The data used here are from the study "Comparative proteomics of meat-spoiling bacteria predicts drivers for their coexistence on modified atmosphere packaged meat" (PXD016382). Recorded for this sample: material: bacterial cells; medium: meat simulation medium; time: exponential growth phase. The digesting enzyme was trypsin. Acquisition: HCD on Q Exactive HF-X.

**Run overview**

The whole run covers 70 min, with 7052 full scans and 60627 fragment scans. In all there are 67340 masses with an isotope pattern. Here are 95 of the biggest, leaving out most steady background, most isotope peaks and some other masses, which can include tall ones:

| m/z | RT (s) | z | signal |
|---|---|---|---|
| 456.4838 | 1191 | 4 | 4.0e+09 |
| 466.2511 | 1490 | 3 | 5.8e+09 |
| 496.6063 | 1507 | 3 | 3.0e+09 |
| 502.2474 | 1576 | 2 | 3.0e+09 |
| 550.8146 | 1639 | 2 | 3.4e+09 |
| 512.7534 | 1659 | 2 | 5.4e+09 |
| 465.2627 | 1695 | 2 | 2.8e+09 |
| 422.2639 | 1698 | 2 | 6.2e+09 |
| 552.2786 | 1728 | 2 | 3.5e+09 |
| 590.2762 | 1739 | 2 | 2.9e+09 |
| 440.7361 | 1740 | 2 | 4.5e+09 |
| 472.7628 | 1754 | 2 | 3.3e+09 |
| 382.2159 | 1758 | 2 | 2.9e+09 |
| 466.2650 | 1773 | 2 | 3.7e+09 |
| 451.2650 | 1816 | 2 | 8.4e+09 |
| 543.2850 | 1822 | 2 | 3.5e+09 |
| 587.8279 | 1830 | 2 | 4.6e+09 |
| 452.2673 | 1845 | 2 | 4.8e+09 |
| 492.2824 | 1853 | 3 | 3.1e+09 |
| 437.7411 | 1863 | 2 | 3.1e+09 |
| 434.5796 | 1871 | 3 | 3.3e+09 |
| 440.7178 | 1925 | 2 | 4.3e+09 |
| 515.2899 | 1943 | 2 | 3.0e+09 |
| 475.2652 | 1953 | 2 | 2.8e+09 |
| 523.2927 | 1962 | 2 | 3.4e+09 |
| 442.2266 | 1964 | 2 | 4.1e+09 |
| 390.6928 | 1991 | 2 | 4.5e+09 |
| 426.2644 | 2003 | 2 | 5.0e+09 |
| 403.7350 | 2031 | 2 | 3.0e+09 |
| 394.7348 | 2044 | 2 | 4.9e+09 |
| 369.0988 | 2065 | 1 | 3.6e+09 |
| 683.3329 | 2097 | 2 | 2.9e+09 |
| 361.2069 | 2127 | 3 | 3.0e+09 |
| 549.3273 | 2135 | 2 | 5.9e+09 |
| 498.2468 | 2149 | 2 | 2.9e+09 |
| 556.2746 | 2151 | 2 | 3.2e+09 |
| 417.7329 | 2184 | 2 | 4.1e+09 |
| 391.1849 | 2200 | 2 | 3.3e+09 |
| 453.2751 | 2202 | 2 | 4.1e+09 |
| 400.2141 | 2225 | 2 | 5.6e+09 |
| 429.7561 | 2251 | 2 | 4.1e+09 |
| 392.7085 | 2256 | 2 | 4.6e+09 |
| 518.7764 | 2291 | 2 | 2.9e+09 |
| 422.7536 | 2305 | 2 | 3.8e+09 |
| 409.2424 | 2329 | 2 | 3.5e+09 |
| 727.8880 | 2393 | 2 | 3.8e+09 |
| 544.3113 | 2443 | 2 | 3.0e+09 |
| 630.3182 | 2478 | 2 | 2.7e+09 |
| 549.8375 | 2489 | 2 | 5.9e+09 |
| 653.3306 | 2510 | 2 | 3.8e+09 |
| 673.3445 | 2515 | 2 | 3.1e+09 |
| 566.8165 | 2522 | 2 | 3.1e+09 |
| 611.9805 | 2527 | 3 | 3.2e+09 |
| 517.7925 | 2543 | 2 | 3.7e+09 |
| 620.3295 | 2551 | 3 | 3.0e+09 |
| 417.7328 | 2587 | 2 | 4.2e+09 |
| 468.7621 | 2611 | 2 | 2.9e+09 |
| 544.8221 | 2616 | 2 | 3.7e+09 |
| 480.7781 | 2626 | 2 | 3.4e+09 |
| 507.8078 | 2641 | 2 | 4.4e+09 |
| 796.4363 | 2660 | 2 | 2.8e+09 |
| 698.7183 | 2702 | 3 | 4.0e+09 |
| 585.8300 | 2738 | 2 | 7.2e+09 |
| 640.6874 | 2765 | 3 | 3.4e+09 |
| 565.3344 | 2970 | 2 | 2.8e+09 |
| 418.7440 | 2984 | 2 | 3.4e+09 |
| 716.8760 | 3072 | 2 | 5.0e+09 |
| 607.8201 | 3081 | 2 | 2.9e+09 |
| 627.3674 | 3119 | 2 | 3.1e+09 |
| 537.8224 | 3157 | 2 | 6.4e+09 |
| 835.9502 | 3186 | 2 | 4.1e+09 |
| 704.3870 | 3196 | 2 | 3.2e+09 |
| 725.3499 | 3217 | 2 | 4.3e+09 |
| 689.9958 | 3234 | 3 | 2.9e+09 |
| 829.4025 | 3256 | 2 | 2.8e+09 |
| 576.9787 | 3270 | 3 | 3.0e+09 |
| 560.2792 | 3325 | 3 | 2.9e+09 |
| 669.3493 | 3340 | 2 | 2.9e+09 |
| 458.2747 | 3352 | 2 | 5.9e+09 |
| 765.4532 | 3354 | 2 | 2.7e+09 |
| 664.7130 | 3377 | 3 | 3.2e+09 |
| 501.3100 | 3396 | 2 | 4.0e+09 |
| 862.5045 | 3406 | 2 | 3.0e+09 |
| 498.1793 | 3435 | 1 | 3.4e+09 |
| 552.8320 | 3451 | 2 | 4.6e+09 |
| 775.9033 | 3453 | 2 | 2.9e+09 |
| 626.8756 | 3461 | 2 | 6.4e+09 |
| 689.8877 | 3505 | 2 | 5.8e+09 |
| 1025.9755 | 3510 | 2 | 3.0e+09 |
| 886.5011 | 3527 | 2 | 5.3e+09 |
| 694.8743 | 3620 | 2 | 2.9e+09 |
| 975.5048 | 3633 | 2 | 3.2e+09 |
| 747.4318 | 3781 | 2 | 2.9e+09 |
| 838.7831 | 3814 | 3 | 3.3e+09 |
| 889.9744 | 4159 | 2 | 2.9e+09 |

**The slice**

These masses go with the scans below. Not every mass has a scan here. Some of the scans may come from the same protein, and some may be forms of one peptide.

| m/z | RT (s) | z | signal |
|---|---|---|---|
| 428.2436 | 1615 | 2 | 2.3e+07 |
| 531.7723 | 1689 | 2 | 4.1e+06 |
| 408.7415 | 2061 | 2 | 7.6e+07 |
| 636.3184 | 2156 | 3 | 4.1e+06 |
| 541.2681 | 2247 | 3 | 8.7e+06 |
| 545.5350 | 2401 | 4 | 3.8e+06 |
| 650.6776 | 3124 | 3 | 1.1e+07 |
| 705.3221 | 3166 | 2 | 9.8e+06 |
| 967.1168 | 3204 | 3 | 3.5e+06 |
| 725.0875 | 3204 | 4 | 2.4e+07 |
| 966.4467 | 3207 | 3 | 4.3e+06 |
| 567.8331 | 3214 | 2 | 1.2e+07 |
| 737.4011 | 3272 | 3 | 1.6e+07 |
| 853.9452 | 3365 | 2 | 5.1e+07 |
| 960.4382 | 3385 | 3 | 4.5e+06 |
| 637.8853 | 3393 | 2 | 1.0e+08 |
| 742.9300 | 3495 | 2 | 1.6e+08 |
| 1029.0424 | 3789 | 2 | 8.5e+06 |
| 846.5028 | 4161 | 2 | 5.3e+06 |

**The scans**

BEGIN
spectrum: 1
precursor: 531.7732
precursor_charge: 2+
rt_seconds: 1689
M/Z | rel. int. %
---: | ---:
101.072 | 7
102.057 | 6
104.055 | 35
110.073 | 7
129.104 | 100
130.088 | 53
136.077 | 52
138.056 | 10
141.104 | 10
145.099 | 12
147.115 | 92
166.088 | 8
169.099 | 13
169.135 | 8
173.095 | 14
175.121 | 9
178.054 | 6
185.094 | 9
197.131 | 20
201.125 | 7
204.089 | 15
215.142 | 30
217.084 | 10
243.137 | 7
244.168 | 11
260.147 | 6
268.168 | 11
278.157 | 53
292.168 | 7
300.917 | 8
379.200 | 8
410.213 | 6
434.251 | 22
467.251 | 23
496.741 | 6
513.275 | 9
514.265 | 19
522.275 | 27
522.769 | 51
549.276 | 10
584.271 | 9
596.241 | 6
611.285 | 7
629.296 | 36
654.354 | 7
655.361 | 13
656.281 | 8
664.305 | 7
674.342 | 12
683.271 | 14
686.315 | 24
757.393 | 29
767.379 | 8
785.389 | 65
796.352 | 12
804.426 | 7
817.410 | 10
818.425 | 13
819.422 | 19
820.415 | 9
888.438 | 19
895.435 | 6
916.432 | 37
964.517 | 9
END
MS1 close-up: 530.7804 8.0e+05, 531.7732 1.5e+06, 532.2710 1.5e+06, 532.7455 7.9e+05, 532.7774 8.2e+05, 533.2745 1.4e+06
Fragment ions: 147.115: y1 +K | 278.157: y2 +M | 434.251: y4 +GV | 549.276: y5 +N(deam) | 664.305: y6 +D | 820.415: y7 +R | 467.251: y8^2 +L | 243.137: b2 +EL | 514.265: b4 +RD | 629.296: b5 +N(deam) | 686.315: b6 +G | 785.389: b7 +V | 916.432: b8 +M | 129.104: y1-H2O | 130.088: y1-NH3 | 260.147: y2-H2O | 611.285: b5-H2O | 767.379: b7-H2O | 102.057: a1 | 215.142: a2 | 757.393: a7 | 888.438: a8 | 522.769: p-H2O^2 | 104.055: immonium M
Peptide candidates: {"ELRDN(deam)GVMK": "99%"}
From: Carbamoyl phosphate synthase small chain (carA, A0ABS7V404)

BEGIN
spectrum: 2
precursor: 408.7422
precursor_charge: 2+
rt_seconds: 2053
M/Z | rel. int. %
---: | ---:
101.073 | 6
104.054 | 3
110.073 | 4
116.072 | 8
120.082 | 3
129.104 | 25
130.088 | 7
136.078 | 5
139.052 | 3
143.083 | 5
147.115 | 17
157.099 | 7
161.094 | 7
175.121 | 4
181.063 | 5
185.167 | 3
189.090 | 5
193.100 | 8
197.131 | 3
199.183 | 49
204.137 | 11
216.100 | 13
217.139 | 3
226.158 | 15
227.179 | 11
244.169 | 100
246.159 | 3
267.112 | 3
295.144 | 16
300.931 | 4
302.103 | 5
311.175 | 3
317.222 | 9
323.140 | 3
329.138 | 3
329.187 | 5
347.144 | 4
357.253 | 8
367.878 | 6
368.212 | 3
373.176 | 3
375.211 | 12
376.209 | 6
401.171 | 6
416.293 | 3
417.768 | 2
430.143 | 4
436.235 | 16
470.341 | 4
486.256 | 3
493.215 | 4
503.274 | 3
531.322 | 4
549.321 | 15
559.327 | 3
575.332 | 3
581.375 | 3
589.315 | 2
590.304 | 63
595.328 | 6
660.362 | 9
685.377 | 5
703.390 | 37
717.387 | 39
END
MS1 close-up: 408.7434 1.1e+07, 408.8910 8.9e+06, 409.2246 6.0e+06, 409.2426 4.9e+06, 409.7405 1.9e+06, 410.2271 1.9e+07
Fragment ions: 147.115: y1 +K | 244.169: y2 +P | 375.211: y3 +M | 503.274: y4 +Q | 590.304: y5 +S | 703.390: y6 +L | 227.179: b2 +IL | 129.104: y1-H2O | 130.088: y1-NH3 | 226.158: y2-H2O | 685.377: y6-H2O | 199.183: a2 | 216.100: int SQ | 311.175: int LSQ-H2O | 329.187: int LSQ | 347.144: int SQM | 101.073: immonium Q | 104.054: immonium M
Peptide candidates: {"ILSQMPK": "98%"}
From: Hydroxyacid dehydrogenase (KII88_01890, A0AB35FXJ3)

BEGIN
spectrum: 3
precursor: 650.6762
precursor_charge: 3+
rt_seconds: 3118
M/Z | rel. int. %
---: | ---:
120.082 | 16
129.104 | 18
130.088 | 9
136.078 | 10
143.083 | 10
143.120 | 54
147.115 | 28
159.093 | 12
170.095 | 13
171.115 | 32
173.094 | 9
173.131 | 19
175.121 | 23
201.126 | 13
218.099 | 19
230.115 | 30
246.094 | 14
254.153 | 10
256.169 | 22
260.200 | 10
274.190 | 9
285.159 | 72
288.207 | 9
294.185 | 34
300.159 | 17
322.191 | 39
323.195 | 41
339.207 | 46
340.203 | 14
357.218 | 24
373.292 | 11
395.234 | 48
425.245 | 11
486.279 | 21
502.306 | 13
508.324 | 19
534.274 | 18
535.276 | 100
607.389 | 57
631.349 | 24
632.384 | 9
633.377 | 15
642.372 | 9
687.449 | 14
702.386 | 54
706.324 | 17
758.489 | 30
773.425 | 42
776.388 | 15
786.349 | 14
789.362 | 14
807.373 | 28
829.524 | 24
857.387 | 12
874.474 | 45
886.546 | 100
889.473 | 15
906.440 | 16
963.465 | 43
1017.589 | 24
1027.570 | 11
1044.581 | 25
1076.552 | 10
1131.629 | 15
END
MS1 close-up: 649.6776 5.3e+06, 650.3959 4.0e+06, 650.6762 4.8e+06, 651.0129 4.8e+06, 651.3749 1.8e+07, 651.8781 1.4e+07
Fragment ions: 175.121: y1 +R | 274.190: y2 +V | 502.306: y4 +EV | 631.349: y5 +E | 702.386: y6 +A | 773.425: y7 +A | 874.474: y8 +T | 1044.581: y10 +GL | 706.324: b6 | 807.373: b7 +T | 906.440: b8 +V | 963.465: b9 +G | 1076.552: b10 +L | 789.362: b7-H2O | 357.218: int LTAA | 120.082: immonium F
Peptide candidates: {"SREAFDTVGLTAAEEVVR": "99%"}
From: Hydroxyacid dehydrogenase (KII88_01890, A0AB35FXJ3)
Likely interfering peptide: GINMGAANSILIK (2+), giving 147.115: y1 | 171.115: b2 | 260.200: y2 | 285.159: b3 | 687.449: y6 | 758.489: y7 | 829.524: y8 | 886.546: y9 | 1017.589: y10 | 1131.629: y11

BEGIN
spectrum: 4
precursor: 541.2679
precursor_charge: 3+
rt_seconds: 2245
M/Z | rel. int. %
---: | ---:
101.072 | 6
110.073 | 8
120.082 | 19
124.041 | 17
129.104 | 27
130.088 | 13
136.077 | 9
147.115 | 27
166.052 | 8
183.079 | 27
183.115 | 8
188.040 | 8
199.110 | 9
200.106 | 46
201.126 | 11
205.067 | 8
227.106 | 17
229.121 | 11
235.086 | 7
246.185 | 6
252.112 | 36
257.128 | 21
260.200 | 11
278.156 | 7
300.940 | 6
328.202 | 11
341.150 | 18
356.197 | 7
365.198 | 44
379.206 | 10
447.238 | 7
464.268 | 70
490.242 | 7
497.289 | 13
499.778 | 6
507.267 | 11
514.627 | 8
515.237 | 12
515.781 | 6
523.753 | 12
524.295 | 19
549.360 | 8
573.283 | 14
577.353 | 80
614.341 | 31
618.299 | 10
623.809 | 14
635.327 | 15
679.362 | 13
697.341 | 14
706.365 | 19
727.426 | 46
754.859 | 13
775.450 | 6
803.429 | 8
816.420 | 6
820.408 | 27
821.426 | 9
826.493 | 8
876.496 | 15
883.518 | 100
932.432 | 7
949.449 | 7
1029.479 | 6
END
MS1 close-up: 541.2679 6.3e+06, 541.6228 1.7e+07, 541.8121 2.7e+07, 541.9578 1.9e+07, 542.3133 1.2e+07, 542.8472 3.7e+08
Fragment ions: 679.362: y6 | 816.420: y7 +H | 573.283: y10^2 +SQN | 623.809: y11^2 +T | 697.341: y12^2 +F | 754.859: y13^2 +D | 229.121: b2 +LD | 201.126: a2 | 101.072: immonium Q | 110.073: immonium H | 120.082: immonium F | 136.077: immonium Y
Peptide candidates: {"LDFTSQNHGYAVNR": "90%"}
From: Carbamoyl phosphate synthase small chain (carA, A0ABS7V404)

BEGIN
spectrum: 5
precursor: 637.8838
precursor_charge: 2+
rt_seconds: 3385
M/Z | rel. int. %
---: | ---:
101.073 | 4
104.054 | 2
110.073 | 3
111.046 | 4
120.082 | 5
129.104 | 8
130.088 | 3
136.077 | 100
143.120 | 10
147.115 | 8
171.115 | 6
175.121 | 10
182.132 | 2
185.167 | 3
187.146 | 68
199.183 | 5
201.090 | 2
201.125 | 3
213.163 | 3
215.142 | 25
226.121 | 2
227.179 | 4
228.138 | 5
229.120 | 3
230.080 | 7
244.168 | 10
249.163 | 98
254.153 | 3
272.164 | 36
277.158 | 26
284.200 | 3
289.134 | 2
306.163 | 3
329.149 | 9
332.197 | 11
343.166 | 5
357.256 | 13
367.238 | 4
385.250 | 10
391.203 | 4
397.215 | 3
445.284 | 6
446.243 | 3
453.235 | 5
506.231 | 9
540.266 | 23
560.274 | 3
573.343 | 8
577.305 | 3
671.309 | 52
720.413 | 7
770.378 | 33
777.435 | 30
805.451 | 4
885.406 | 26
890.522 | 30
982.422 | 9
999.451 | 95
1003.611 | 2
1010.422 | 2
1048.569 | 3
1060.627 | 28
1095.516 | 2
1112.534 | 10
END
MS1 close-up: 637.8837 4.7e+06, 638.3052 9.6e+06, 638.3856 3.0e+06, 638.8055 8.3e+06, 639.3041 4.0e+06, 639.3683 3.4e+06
Fragment ions: 147.115: y1 +K | 332.197: y3 +GQ | 445.284: y4 +I | 573.343: y6 +GA | 720.413: y7 +F | 777.435: y8 +G | 890.522: y9 +I | 1003.611: y10 +I | 1060.627: y11 +G | 215.142: b2 +TI | 272.164: b3 +G | 385.250: b4 +I | 129.104: y1-H2O | 130.088: y1-NH3 | 254.153: b3-H2O | 367.238: b4-H2O | 187.146: a2 | 244.168: a3 | 357.256: a4 | 284.200: int IGI | 101.073: immonium Q | 120.082: immonium F
Peptide candidates: {"TIGIIGFGAIGQK": "99%"}
From: Hydroxyacid dehydrogenase (KII88_01890, A0AB35FXJ3)

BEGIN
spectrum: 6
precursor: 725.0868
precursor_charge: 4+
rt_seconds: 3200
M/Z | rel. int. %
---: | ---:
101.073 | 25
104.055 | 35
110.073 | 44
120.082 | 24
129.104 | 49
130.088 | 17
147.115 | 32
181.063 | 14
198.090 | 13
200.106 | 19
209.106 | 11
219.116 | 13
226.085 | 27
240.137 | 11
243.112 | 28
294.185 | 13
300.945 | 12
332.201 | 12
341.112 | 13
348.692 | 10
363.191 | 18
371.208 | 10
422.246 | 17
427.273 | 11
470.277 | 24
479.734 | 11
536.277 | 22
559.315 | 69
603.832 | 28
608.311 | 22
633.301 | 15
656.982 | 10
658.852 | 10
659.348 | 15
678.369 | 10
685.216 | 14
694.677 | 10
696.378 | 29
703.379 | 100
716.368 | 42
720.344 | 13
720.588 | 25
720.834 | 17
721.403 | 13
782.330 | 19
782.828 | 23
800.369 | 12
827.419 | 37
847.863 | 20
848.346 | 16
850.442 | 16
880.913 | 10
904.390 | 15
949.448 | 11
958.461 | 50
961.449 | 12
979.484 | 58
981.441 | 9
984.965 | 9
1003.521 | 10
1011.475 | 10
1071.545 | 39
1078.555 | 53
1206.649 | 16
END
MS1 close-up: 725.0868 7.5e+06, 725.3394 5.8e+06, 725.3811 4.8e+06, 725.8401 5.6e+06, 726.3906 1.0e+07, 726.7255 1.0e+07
Fragment ions: 147.115: y1 +K | 363.191: y3 +SE | 559.315: y5 +PV | 696.378: y6 +H | 348.692: y6^2 | 827.419: y7 +M | 958.461: y8 +M | 479.734: y8^2 | 1071.545: y9 +L | 536.277: y9^2 | 880.913: y16^2 | 949.448: y17^2 +H | 633.301: y17^3 | 984.965: y18^2 +A | 656.982: y18^3 | 694.677: y19^3 +I | 243.112: b2 +QN | 129.104: y1-H2O | 130.088: y1-NH3 | 678.369: y6-H2O | 226.085: b2-NH3 | 341.112: b3-NH3 | 685.216: b6-NH3 | 981.441: b9-H2O | 782.330: b15-H2O^2 | 782.828: b15-NH3^2 | 848.346: b16-NH3^2 | 904.390: b17-H2O^2 | 101.073: a1 | 209.106: int AH | 104.055: immonium M | 110.073: immonium H
Peptide candidates: {"QNDDNDLIAHSDADGMILMMHPVSEK picked at isotope +1": "85%", "none of these": "15%"}
From: Hydroxyacid dehydrogenase (KII88_01890, A0AB35FXJ3)

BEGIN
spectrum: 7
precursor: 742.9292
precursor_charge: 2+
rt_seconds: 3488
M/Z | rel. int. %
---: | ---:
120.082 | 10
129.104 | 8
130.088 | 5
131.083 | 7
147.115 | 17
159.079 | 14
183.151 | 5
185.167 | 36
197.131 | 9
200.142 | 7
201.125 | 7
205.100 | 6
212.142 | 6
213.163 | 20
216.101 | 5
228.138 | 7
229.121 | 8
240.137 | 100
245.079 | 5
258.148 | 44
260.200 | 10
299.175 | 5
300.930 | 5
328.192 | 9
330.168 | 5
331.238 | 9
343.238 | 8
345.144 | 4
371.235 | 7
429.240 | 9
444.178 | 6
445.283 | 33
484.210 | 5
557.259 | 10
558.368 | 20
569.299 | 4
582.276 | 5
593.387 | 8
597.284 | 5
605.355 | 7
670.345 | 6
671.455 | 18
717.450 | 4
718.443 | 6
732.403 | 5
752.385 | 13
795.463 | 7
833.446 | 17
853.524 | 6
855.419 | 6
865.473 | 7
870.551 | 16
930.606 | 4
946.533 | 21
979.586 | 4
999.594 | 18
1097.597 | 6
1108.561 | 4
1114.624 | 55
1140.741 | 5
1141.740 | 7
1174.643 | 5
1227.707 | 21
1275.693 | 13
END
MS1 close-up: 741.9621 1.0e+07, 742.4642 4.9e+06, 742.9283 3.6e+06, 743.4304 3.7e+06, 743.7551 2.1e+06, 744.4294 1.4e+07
Fragment ions: 147.115: y1 +K | 260.200: y2 +L | 331.238: y3 +A | 445.283: y4 +N | 558.368: y5 +I | 671.455: y6 +L | 870.551: y8 +QA | 999.594: y9 +E | 1114.624: y10 +D | 1227.707: y11 +I | 159.079: b2 +GT | 258.148: b3 +V | 371.235: b4 +I | 129.104: y1-H2O | 130.088: y1-NH3 | 853.524: y8-NH3 | 1097.597: y10-NH3 | 605.355: y11-H2O^2 | 240.137: b3-H2O | 131.083: a2 | 343.238: a4 | 185.167: int VI-CO | 200.142: int IN-CO | 201.125: int TV | 213.163: int VI | 228.138: int IN | 229.121: int ID | 245.079: int DE | 299.175: int INA | 328.192: int VID | 429.240: int TVID | 444.178: int DEQA
Peptide candidates: {"GTVIDEQALINALK": "99%"}
From: Hydroxyacid dehydrogenase (KII88_01890, A0AB35FXJ3)
Likely interfering peptide: FGATNELGIFEMR (2+), giving 205.100: b2 | 582.276: y4 | 752.385: y6 | 865.473: y7 | 1108.561: y9

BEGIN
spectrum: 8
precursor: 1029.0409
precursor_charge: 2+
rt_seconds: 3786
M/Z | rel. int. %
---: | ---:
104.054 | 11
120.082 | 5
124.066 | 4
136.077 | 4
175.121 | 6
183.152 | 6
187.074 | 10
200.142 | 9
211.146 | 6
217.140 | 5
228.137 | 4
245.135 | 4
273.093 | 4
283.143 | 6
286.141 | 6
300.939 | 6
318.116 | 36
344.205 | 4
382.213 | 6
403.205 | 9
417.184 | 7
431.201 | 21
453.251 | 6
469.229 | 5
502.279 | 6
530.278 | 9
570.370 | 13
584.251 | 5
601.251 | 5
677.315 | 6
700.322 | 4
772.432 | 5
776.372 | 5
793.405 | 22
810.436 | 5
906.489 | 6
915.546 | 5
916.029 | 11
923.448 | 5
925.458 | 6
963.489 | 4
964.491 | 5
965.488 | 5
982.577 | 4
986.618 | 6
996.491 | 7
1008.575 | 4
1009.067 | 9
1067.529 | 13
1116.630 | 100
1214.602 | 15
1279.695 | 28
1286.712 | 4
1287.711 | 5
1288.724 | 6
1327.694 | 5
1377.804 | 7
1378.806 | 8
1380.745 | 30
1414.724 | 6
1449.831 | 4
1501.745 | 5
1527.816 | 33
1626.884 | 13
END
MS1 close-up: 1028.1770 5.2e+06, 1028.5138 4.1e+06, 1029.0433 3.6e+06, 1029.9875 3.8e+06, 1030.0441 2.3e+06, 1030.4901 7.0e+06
Fragment ions: 175.121: y1 +R | 793.405: y7 | 906.489: y8 +I | 1116.630: y10 +PL | 1279.695: y11 +Y | 1380.745: y12 +T | 1527.816: y13 +F | 1626.884: y14 +V | 187.074: b2 +GE | 318.116: b3 +M | 431.201: b4 +I | 776.372: y7-NH3 | 923.448: b8-H2O | 403.205: a4 | 183.152: int PL-CO | 200.142: int IN-CO | 211.146: int PL | 217.140: int MI-CO | 228.137: int IN | 245.135: int MI | 344.205: int MIV | 104.054: immonium M | 120.082: immonium F | 136.077: immonium Y
Peptide candidates: {"GEMIVFTYPLIGNYGINR": "99%"}
From: Carbamoyl phosphate synthase small chain (carA, A0ABS7V404)
Likely interfering peptide: GAAGGDESSLFAADLLDMYR (2+), giving 469.229: y3 | 925.458: y7 | 996.491: y8 | 1067.529: y9 | 1214.602: y10 | 1327.694: y11 | 1414.724: y12 | 1501.745: y13

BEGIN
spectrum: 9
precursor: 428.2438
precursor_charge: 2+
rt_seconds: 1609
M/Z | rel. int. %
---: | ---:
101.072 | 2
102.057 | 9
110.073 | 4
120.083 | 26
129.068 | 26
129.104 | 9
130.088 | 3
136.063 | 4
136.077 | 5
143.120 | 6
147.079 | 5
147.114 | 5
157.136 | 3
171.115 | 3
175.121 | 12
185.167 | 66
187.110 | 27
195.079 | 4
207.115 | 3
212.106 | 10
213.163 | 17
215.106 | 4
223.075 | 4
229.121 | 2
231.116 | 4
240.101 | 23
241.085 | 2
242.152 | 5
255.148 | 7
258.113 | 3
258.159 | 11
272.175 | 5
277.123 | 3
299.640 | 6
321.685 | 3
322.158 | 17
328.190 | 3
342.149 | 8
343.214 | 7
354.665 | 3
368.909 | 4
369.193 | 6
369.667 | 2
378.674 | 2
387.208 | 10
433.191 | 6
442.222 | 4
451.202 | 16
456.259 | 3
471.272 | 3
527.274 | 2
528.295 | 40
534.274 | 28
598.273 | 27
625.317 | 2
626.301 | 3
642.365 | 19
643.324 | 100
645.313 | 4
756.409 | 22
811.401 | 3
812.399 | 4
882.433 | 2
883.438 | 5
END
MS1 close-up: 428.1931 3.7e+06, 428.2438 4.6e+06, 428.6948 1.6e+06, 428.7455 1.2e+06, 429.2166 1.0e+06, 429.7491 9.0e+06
Fragment ions: 175.121: y1 +R | 272.175: y2 +P | 343.214: y3 +A | 471.272: y4 +Q | 528.295: y5 +G | 643.324: y6 +N(deam) | 756.409: y7 +L | 213.163: b2 +VL | 328.190: b3 +N(deam) | 255.148: y2-NH3 | 626.301: y6-NH3 | 185.167: a2 | 229.121: int LN(deam) | 101.072: immonium Q
Peptide candidates: {"VLN(deam)GQAPR": "99%"}
From: Hydroxyacid dehydrogenase (KII88_01890, A0AB35FXJ3)

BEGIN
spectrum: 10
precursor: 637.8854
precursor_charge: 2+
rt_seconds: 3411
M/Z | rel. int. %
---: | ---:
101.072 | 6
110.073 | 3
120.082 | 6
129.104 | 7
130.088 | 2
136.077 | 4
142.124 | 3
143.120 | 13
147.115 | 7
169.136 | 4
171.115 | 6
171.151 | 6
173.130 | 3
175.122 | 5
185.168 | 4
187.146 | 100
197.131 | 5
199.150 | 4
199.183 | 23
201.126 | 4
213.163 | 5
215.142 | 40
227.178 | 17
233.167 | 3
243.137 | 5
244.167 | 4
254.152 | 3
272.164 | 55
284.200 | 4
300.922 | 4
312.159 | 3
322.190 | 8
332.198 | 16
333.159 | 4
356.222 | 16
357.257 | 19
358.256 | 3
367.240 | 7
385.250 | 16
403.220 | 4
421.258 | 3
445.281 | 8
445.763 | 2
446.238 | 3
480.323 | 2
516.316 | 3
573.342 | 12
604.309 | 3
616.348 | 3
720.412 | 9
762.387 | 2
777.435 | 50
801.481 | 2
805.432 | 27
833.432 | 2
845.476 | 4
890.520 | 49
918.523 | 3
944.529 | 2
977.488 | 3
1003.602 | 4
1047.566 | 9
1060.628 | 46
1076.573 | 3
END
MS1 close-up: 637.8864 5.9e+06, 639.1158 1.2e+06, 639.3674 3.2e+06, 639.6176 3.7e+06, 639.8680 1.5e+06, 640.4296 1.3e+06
The same precursor as scan 5 and at about the same time. Shared peaks include scan 5's y3, y4, y6, y7, y8, y9, y10 and y11.
Fragment ions: 147.115: y1 +K | 332.198: y3 +GQ | 445.281: y4 +I | 516.316: y5 +A | 573.342: y6 +G | 720.412: y7 +F | 777.435: y8 +G | 890.520: y9 +I | 445.763: y9^2 | 1003.602: y10 +I | 1060.628: y11 +G | 215.142: b2 +TI | 272.164: b3 +G | 385.250: b4 +I | 129.104: y1-H2O | 130.088: y1-NH3 | 197.131: b2-H2O | 254.152: b3-H2O | 367.240: b4-H2O | 480.323: b5-H2O | 187.146: a2 | 244.167: a3 | 143.120: int IG-CO | 171.115: int IG | 199.183: int II-CO | 227.178: int II | 284.200: int IGI | 333.159: int GFGA | 101.072: immonium Q | 120.082: immonium F
Peptide candidates: {"TIGIIGFGAIGQK": "99%"}
From: Hydroxyacid dehydrogenase (KII88_01890, A0AB35FXJ3)

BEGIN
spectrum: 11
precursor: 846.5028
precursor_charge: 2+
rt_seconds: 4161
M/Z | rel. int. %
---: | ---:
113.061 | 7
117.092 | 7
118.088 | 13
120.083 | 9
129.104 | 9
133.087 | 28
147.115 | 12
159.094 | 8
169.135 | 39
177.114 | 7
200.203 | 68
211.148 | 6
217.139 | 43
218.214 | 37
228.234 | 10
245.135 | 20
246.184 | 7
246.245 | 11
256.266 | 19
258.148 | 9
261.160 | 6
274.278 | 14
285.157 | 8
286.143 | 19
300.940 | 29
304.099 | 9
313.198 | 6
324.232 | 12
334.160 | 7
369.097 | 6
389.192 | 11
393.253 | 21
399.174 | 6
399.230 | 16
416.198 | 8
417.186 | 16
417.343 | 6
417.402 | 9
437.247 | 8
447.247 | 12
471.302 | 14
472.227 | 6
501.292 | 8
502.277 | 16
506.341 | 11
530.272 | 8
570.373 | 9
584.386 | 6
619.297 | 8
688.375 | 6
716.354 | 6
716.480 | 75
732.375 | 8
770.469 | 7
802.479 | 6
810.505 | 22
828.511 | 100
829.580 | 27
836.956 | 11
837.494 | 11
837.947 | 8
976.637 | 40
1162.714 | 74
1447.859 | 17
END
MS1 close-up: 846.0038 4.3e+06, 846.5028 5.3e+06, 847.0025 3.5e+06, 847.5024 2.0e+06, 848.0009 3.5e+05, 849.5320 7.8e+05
Fragment ions: -
Peptide candidates: unassigned

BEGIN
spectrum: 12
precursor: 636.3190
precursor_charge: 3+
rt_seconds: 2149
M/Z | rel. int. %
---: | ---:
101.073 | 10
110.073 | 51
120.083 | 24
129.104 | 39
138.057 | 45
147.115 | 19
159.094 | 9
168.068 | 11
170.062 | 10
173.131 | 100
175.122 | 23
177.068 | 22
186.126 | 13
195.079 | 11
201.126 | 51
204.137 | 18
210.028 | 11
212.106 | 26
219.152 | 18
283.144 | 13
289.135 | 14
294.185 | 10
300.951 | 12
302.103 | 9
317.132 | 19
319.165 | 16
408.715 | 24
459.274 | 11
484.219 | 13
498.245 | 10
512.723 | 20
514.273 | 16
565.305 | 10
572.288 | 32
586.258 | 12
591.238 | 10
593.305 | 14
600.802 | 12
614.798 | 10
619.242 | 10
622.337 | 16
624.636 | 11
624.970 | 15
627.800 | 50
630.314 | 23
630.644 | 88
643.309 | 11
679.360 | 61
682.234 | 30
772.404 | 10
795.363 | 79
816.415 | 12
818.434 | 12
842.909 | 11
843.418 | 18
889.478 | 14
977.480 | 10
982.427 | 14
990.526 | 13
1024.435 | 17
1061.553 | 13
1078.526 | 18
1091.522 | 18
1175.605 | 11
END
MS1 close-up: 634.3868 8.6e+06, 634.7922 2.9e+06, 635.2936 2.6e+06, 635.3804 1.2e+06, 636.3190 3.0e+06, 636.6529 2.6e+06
Relative to scan 4, the neutral mass is about 285.15 Da heavier. The peaks in common include scan 4's y6 and y7. Moved by the same mass: that scan's b2 to 514.273 (b4 here).
Fragment ions: 175.122: y1 +R | 459.274: y4 +AVN | 622.337: y5 +Y | 679.360: y6 +G | 816.415: y7 +H | 408.715: y7^2 | 593.305: y15^3 | 514.273: b4 | 977.480: b8 | 1091.522: b9 +N | 614.798: b10^2 +H | 643.309: b11^2 +G | 630.314: p-H2O^3 | 630.644: p-NH3^3 | 101.073: immonium Q | 110.073: immonium H | 120.083: immonium F
Peptide candidates: {"ERLDFTSQNHGYAVNR": "90%"}
From: Carbamoyl phosphate synthase small chain (carA, A0ABS7V404)

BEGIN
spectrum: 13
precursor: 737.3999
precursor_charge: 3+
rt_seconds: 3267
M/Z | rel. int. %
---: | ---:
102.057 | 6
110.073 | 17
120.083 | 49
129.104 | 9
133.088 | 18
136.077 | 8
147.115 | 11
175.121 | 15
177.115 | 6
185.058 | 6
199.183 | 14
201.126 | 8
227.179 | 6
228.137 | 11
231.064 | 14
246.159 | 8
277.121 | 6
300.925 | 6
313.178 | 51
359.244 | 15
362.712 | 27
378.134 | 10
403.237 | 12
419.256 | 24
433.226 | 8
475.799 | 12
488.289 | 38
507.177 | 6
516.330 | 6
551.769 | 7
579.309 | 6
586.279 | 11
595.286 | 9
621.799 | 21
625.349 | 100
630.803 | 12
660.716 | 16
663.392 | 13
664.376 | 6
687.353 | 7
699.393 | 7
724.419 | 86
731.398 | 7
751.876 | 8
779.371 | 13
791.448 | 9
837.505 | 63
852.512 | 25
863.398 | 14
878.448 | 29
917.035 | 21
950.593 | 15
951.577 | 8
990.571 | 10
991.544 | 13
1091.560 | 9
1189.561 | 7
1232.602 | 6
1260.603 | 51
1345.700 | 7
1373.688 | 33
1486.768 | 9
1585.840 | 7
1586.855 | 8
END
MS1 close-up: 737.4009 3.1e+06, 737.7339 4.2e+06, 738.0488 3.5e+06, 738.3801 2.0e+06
Fragment ions: 175.121: y1 +R | 246.159: y2 +A | 359.244: y3 +I | 488.289: y4 +E | 625.349: y5 +H | 313.178: y5^2 | 724.419: y6 +V | 362.712: y6^2 | 837.505: y7 +I | 419.256: y7^2 | 950.593: y8 +I | 475.799: y8^2 | 852.512: y16^2 | 917.035: y17^2 +E | 990.571: y18^2 +F | 660.716: y18^3 | 231.064: b2 +DD | 378.134: b3 +F | 507.177: b4 +E | 863.398: b7 +SLR | 551.769: b10^2 +PAA | 1189.561: b11 +S | 595.286: b11^2 | 1260.603: b12 +A | 630.803: b12^2 | 1373.688: b13 +I | 687.353: b13^2 | 1486.768: b14 +I | 1585.840: b15 +V | 586.279: b11-H2O^2 | 621.799: b12-H2O^2 | 1232.602: a12 | 1345.700: a13 | 731.398: p-H2O^3 | 199.183: int II-CO | 201.126: int SL | 227.179: int II | 277.121: int FE | 102.057: immonium E | 110.073: immonium H | 120.083: immonium F | 1586.855: b15 13C
Peptide candidates: {"DDFESLRPAASAIIVHEIAR": "99%"}
From: Carbamoyl phosphate synthase small chain (carA, A0ABS7V404)

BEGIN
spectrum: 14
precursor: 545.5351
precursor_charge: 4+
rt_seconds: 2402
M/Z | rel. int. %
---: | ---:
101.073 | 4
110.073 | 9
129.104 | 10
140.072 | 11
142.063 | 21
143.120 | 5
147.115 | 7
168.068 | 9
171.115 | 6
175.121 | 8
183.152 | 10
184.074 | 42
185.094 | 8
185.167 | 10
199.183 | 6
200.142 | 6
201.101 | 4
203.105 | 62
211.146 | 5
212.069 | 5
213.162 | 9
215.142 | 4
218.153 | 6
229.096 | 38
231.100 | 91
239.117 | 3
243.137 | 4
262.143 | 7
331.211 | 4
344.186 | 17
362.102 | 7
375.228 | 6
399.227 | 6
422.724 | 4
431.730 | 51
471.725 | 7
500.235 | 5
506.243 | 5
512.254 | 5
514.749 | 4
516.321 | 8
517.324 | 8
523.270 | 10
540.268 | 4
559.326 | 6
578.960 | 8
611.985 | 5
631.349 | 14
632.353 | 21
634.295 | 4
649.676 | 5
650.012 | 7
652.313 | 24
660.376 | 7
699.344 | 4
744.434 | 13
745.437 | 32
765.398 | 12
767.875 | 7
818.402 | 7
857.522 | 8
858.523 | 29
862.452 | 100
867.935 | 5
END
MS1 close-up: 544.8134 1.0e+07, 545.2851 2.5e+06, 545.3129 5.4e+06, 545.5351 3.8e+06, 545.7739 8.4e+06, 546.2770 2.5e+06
Fragment ions: 175.121: y1 +R | 331.211: y3 +GV | 559.326: y5 +VE | 660.376: y6 +T | 399.227: y7^2 +H | 699.344: y12^2 | 767.875: y13^2 +H | 512.254: y13^3 | 818.402: y14^2 +T | 867.935: y15^2 +V | 578.960: y15^3 | 611.985: y16^3 +V | 649.676: y17^3 +L | 231.100: b2 +TE | 344.186: b3 +L | 540.268: b14^3 | 203.105: a2 | 110.073: immonium H | 650.012: y17^3 13C
Peptide candidates: {"TELVVTHEEINDHTVEGVR picked at isotope +2": "99%"}
From: Carbamoyl phosphate synthase small chain (carA, A0ABS7V404)

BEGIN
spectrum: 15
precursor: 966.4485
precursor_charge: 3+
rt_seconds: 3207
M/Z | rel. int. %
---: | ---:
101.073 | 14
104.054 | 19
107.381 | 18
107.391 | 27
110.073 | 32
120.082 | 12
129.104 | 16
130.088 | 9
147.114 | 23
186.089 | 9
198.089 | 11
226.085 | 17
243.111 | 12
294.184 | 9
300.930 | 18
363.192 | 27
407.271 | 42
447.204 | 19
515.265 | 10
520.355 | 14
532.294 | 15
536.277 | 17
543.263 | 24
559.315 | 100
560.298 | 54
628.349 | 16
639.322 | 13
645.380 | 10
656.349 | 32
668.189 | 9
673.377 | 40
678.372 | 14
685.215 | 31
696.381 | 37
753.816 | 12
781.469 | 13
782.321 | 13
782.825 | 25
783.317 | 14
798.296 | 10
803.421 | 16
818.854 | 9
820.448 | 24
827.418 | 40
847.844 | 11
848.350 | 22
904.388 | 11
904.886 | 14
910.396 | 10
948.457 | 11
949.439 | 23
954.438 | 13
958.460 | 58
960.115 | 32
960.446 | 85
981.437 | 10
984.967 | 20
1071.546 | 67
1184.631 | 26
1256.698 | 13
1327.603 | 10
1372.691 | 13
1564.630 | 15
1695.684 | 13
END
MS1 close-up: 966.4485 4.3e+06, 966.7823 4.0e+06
Fragment ions: 147.114: y1 +K | 363.192: y3 +SE | 559.315: y5 +PV | 696.381: y6 +H | 827.418: y7 +M | 958.460: y8 +M | 1071.546: y9 +L | 536.277: y9^2 | 1184.631: y10 +I | 1372.691: y12 +GM | 949.439: y17^2 | 984.967: y18^2 +A | 1327.603: y24^2 | 243.111: b2 +QN | 129.104: y1-H2O | 130.088: y1-NH3 | 226.085: b2-NH3 | 685.215: b6-NH3 | 798.296: b7-NH3 | 910.396: b8-H2O | 981.437: b9-H2O | 753.816: b14-H2O^2 | 1564.630: b15-NH3 | 782.321: b15-H2O^2 | 782.825: b15-NH3^2 | 1695.684: b16-NH3 | 847.844: b16-H2O^2 | 904.388: b17-H2O^2 | 904.886: b17-NH3^2 | 101.073: a1 | 960.115: p-H2O^3 | 960.446: p-NH3^3 | 104.054: immonium M | 110.073: immonium H | 848.350: b16-H2O^2 13C
Peptide candidates: {"QNDDNDLIAHSDADGMILMMHPVSEK picked at isotope +1": "90%"}
From: Hydroxyacid dehydrogenase (KII88_01890, A0AB35FXJ3)

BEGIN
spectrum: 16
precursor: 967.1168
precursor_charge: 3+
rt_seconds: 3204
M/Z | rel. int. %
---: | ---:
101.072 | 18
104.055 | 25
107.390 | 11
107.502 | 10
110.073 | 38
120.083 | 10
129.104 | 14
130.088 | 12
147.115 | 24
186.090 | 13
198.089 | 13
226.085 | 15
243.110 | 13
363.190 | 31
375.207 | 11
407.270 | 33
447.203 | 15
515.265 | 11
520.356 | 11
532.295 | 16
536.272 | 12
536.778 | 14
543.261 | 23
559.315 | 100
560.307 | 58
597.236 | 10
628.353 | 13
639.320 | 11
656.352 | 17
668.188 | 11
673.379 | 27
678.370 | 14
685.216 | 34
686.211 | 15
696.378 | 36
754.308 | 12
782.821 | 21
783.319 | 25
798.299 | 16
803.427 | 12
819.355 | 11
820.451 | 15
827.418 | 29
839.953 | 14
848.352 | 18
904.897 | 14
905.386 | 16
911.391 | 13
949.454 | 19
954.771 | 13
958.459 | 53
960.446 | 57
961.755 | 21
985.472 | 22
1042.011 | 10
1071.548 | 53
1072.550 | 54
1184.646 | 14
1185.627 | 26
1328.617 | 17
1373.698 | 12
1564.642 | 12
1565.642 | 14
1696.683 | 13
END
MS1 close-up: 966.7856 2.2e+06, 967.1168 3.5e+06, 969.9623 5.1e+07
Fragment ions: 147.115: y1 +K | 363.190: y3 +SE | 559.315: y5 +PV | 696.378: y6 +H | 827.418: y7 +M | 958.459: y8 +M | 1071.548: y9 +L | 536.272: y9^2 | 1184.646: y10 +I | 949.454: y17^2 | 243.110: b2 +QN | 129.104: y1-H2O | 130.088: y1-NH3 | 678.370: y6-H2O | 226.085: b2-NH3 | 685.216: b6-NH3 | 798.299: b7-NH3 | 911.391: b8-NH3 | 754.308: b14-NH3^2 | 1564.642: b15-NH3 | 782.821: b15-NH3^2 | 848.352: b16-NH3^2 | 904.897: b17-NH3^2 | 101.072: a1 | 960.446: p-NH3^3 | 104.055: immonium M | 110.073: immonium H | 536.778: y9^2 13C | 783.319: b15-NH3^2 13C | 1072.550: y9 13C | 1565.642: b15-NH3 13C
Peptide candidates: {"QNDDNDLIAHSDADGMILMMHPVSEK picked at isotope +3": "70%", "QNDDN(deam)DLIAHSDADGMILMMHPVSEK picked at isotope +2": "15%", "none of these": "15%"}
Deamidation and a 13C precursor both add about 1 Da.
From: Hydroxyacid dehydrogenase (KII88_01890, A0AB35FXJ3)

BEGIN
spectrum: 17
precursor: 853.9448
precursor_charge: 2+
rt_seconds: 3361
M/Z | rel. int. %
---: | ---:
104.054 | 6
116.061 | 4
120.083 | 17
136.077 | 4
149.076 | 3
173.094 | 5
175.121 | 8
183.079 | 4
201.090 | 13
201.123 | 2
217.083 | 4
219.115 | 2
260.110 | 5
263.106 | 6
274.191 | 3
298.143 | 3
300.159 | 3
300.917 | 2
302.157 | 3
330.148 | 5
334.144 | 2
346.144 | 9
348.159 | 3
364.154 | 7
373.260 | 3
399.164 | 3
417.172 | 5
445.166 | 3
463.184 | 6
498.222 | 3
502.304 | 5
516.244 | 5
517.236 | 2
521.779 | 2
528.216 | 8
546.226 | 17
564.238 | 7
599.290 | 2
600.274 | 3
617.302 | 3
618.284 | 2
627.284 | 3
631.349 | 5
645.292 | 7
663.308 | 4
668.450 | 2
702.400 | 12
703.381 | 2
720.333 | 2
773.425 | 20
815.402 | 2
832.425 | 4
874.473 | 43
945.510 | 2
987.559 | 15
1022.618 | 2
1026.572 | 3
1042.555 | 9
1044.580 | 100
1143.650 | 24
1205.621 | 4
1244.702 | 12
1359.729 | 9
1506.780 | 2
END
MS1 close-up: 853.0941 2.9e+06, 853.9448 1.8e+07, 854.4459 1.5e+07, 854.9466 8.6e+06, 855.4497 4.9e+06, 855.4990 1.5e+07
Relative to scan 3, the neutral mass is about 243.13 Da lighter. Shared peaks include scan 3's y1, y2, y4, y5, y7, y8 and y10. Shifted by that mass: that scan's b6 to 463.184 (b4 here), b7 to 564.238 (b5 here), b8 to 663.308 (b6 here), b9 to 720.333 (b7 here).
Fragment ions: 175.121: y1 +R | 274.191: y2 +V | 373.260: y3 +V | 502.304: y4 +E | 631.349: y5 +E | 773.425: y7 +AA | 874.473: y8 +T | 987.559: y9 +L | 1044.580: y10 +G | 1143.650: y11 +V | 1244.702: y12 +T | 1359.729: y13 +D | 201.090: b2 +EA | 348.159: b3 +F | 463.184: b4 +D | 564.238: b5 +T | 663.308: b6 +V | 720.333: b7 +G | 1026.572: y10-H2O | 183.079: b2-H2O | 330.148: b3-H2O | 546.226: b5-H2O | 645.292: b6-H2O | 815.402: b8-H2O | 173.094: a2 | 217.083: int DT | 219.115: int AF | 263.106: int FD | 334.144: int AFD | 346.144: int FDT-H2O | 364.154: int FDT | 120.083: immonium F
Peptide candidates: {"EAFDTVGLTAAEEVVR": "99%"}
From: Hydroxyacid dehydrogenase (KII88_01890, A0AB35FXJ3)

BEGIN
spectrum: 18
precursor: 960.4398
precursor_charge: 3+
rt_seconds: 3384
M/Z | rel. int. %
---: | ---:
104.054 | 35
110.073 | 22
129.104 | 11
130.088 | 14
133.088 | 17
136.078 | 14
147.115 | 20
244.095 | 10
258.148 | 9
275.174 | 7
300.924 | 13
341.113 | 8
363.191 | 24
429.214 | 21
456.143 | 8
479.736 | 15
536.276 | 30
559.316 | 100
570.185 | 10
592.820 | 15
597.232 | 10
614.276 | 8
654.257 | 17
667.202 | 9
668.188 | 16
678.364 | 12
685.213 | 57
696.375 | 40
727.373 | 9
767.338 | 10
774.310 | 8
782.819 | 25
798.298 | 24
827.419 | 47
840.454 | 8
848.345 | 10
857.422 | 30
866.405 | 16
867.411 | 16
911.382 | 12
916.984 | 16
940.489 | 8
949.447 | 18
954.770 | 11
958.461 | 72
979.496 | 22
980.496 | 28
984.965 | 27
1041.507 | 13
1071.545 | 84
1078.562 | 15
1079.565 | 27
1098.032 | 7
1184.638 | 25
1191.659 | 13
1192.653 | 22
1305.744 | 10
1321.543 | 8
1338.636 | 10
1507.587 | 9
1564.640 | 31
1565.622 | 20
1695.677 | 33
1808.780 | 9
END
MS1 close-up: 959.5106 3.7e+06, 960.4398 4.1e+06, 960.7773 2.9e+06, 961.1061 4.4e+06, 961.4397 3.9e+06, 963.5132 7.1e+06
Fragment ions: 147.115: y1 +K | 363.191: y3 +SE | 559.316: y5 +PV | 696.375: y6 +H | 827.419: y7 +M | 958.461: y8 +M | 479.736: y8^2 | 1071.545: y9 +L | 536.276: y9^2 | 1184.638: y10 +I | 592.820: y10^2 | 949.447: y17^2 | 984.965: y18^2 +A | 1041.507: y19^2 +I | 341.113: b3 +(pyro)-QND | 456.143: b4 +D | 570.185: b5 +N | 685.213: b6 +D | 798.298: b7 +L | 911.382: b8 +I | 1321.543: b12 | 1564.640: b15 +ADG | 782.819: b15^2 | 1695.677: b16 +M | 848.345: b16^2 | 1808.780: b17 +I | 129.104: y1-H2O | 130.088: y1-NH3 | 258.148: y2-H2O | 678.364: y6-H2O | 667.202: b6-H2O | 668.188: b6-NH3 | 774.310: b15-NH3^2 | 954.770: p-NH3^3 | 244.095: int ADG | 104.054: immonium M | 110.073: immonium H
Peptide candidates: {"(pyro)-QNDDNDLIAHSDADGMILMMHPVSEK": "99%"}
From: Hydroxyacid dehydrogenase (KII88_01890, A0AB35FXJ3)
Likely interfering peptide: LGEGEQLLVINNFTDQK (2+), giving 275.174: y2 | 727.373: b7 | 840.454: b8 | 866.405: y7 | 979.496: y8 | 1078.562: y9 | 1191.659: y10

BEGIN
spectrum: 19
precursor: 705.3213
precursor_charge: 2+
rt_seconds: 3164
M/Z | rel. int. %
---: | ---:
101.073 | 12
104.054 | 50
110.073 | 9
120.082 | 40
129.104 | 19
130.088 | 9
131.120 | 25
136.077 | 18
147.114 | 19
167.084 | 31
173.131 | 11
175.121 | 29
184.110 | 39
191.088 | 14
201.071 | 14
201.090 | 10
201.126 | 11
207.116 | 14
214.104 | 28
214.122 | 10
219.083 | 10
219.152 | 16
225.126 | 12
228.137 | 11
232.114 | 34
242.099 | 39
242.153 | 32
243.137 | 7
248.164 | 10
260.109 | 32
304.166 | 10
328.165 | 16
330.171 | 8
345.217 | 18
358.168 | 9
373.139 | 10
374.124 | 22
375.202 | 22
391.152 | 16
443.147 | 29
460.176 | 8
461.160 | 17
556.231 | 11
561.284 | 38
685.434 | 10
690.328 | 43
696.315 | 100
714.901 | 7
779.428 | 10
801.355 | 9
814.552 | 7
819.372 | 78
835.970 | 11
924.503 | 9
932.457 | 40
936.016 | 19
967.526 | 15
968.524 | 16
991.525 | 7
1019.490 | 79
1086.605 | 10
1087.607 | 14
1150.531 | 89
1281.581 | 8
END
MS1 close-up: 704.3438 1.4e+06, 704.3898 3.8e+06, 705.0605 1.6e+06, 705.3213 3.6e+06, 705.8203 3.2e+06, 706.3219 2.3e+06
Fragment ions: 175.121: y1 +R | 304.166: y2 +E | 375.202: y3 +A | 561.284: y4 +W | 690.328: y5 +E | 819.372: y6 +E | 932.457: y7 +L | 1019.490: y8 +S | 1150.531: y9 +M | 1281.581: y10 +M | 260.109: b2 +QM | 391.152: b3 +M | 801.355: y6-H2O | 242.099: b2-H2O | 373.139: b3-H2O | 374.124: b3-NH3 | 460.176: b4-H2O | 461.160: b4-NH3 | 101.073: a1 | 232.114: a2 | 696.315: p-H2O^2 | 173.131: int SL-CO | 191.088: int MS-CO | 201.071: int MS-H2O | 201.090: int AE | 201.126: int SL | 219.083: int MS | 225.126: int LE-H2O | 243.137: int LE | 330.171: int SLE | 104.054: immonium M
Peptide candidates: {"QMMSLEEWAER": "99%"}
From: Carbamoyl phosphate synthase small chain (carA, A0ABS7V404)

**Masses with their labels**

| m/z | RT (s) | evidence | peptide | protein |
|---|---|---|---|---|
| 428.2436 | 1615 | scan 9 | VLN(deam)GQAPR | Hydroxyacid dehydrogenase (A0AB35FXJ3) |
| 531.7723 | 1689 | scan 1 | ELRDN(deam)GVMK | carA |
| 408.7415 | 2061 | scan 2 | ILSQMPK | Hydroxyacid dehydrogenase (A0AB35FXJ3) |
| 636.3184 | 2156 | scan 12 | ERLDFTSQNHGYAVNR | carA |
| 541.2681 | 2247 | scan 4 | LDFTSQNHGYAVNR | carA |
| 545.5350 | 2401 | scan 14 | TELVVTHEEINDHTVEGVR picked at isotope +2 | carA |
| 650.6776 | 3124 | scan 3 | SREAFDTVGLTAAEEVVR | Hydroxyacid dehydrogenase (A0AB35FXJ3) |
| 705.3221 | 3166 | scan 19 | QMMSLEEWAER | carA |
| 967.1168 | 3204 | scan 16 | QNDDNDLIAHSDADGMILMMHPVSEK picked at isotope +3 (uncertain) | Hydroxyacid dehydrogenase (A0AB35FXJ3) |
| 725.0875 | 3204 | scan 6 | QNDDNDLIAHSDADGMILMMHPVSEK picked at isotope +1 | Hydroxyacid dehydrogenase (A0AB35FXJ3) |
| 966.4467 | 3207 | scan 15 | QNDDNDLIAHSDADGMILMMHPVSEK picked at isotope +1 | Hydroxyacid dehydrogenase (A0AB35FXJ3) |
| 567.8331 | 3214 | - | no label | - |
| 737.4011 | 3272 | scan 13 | DDFESLRPAASAIIVHEIAR | carA |
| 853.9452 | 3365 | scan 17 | EAFDTVGLTAAEEVVR | Hydroxyacid dehydrogenase (A0AB35FXJ3) |
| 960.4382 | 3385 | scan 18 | (pyro)-QNDDNDLIAHSDADGMILMMHPVSEK | Hydroxyacid dehydrogenase (A0AB35FXJ3) |
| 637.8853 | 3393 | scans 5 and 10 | TIGIIGFGAIGQK | Hydroxyacid dehydrogenase (A0AB35FXJ3) |
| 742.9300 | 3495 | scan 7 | GTVIDEQALINALK | Hydroxyacid dehydrogenase (A0AB35FXJ3) |
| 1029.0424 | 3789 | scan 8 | GEMIVFTYPLIGNYGINR | carA |
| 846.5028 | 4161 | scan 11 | no label | - |

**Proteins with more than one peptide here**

- Scans 1, 4, 8, 12, 13, 14 and 19: 7 peptides of Carbamoyl phosphate synthase small chain (carA, A0ABS7V404). These scans cover residues 49-86, 93-103, 120-128, 279-294 and 300-318 of its 362 residues.
- Scans 2, 3, 5, 6, 7, 9, 10, 15, 16, 17 and 18: 7 peptides of Hydroxyacid dehydrogenase (KII88_01890, A0AB35FXJ3). These scans cover residues 30-62, 138-150, 224-237 and 276-301 of its 305 residues.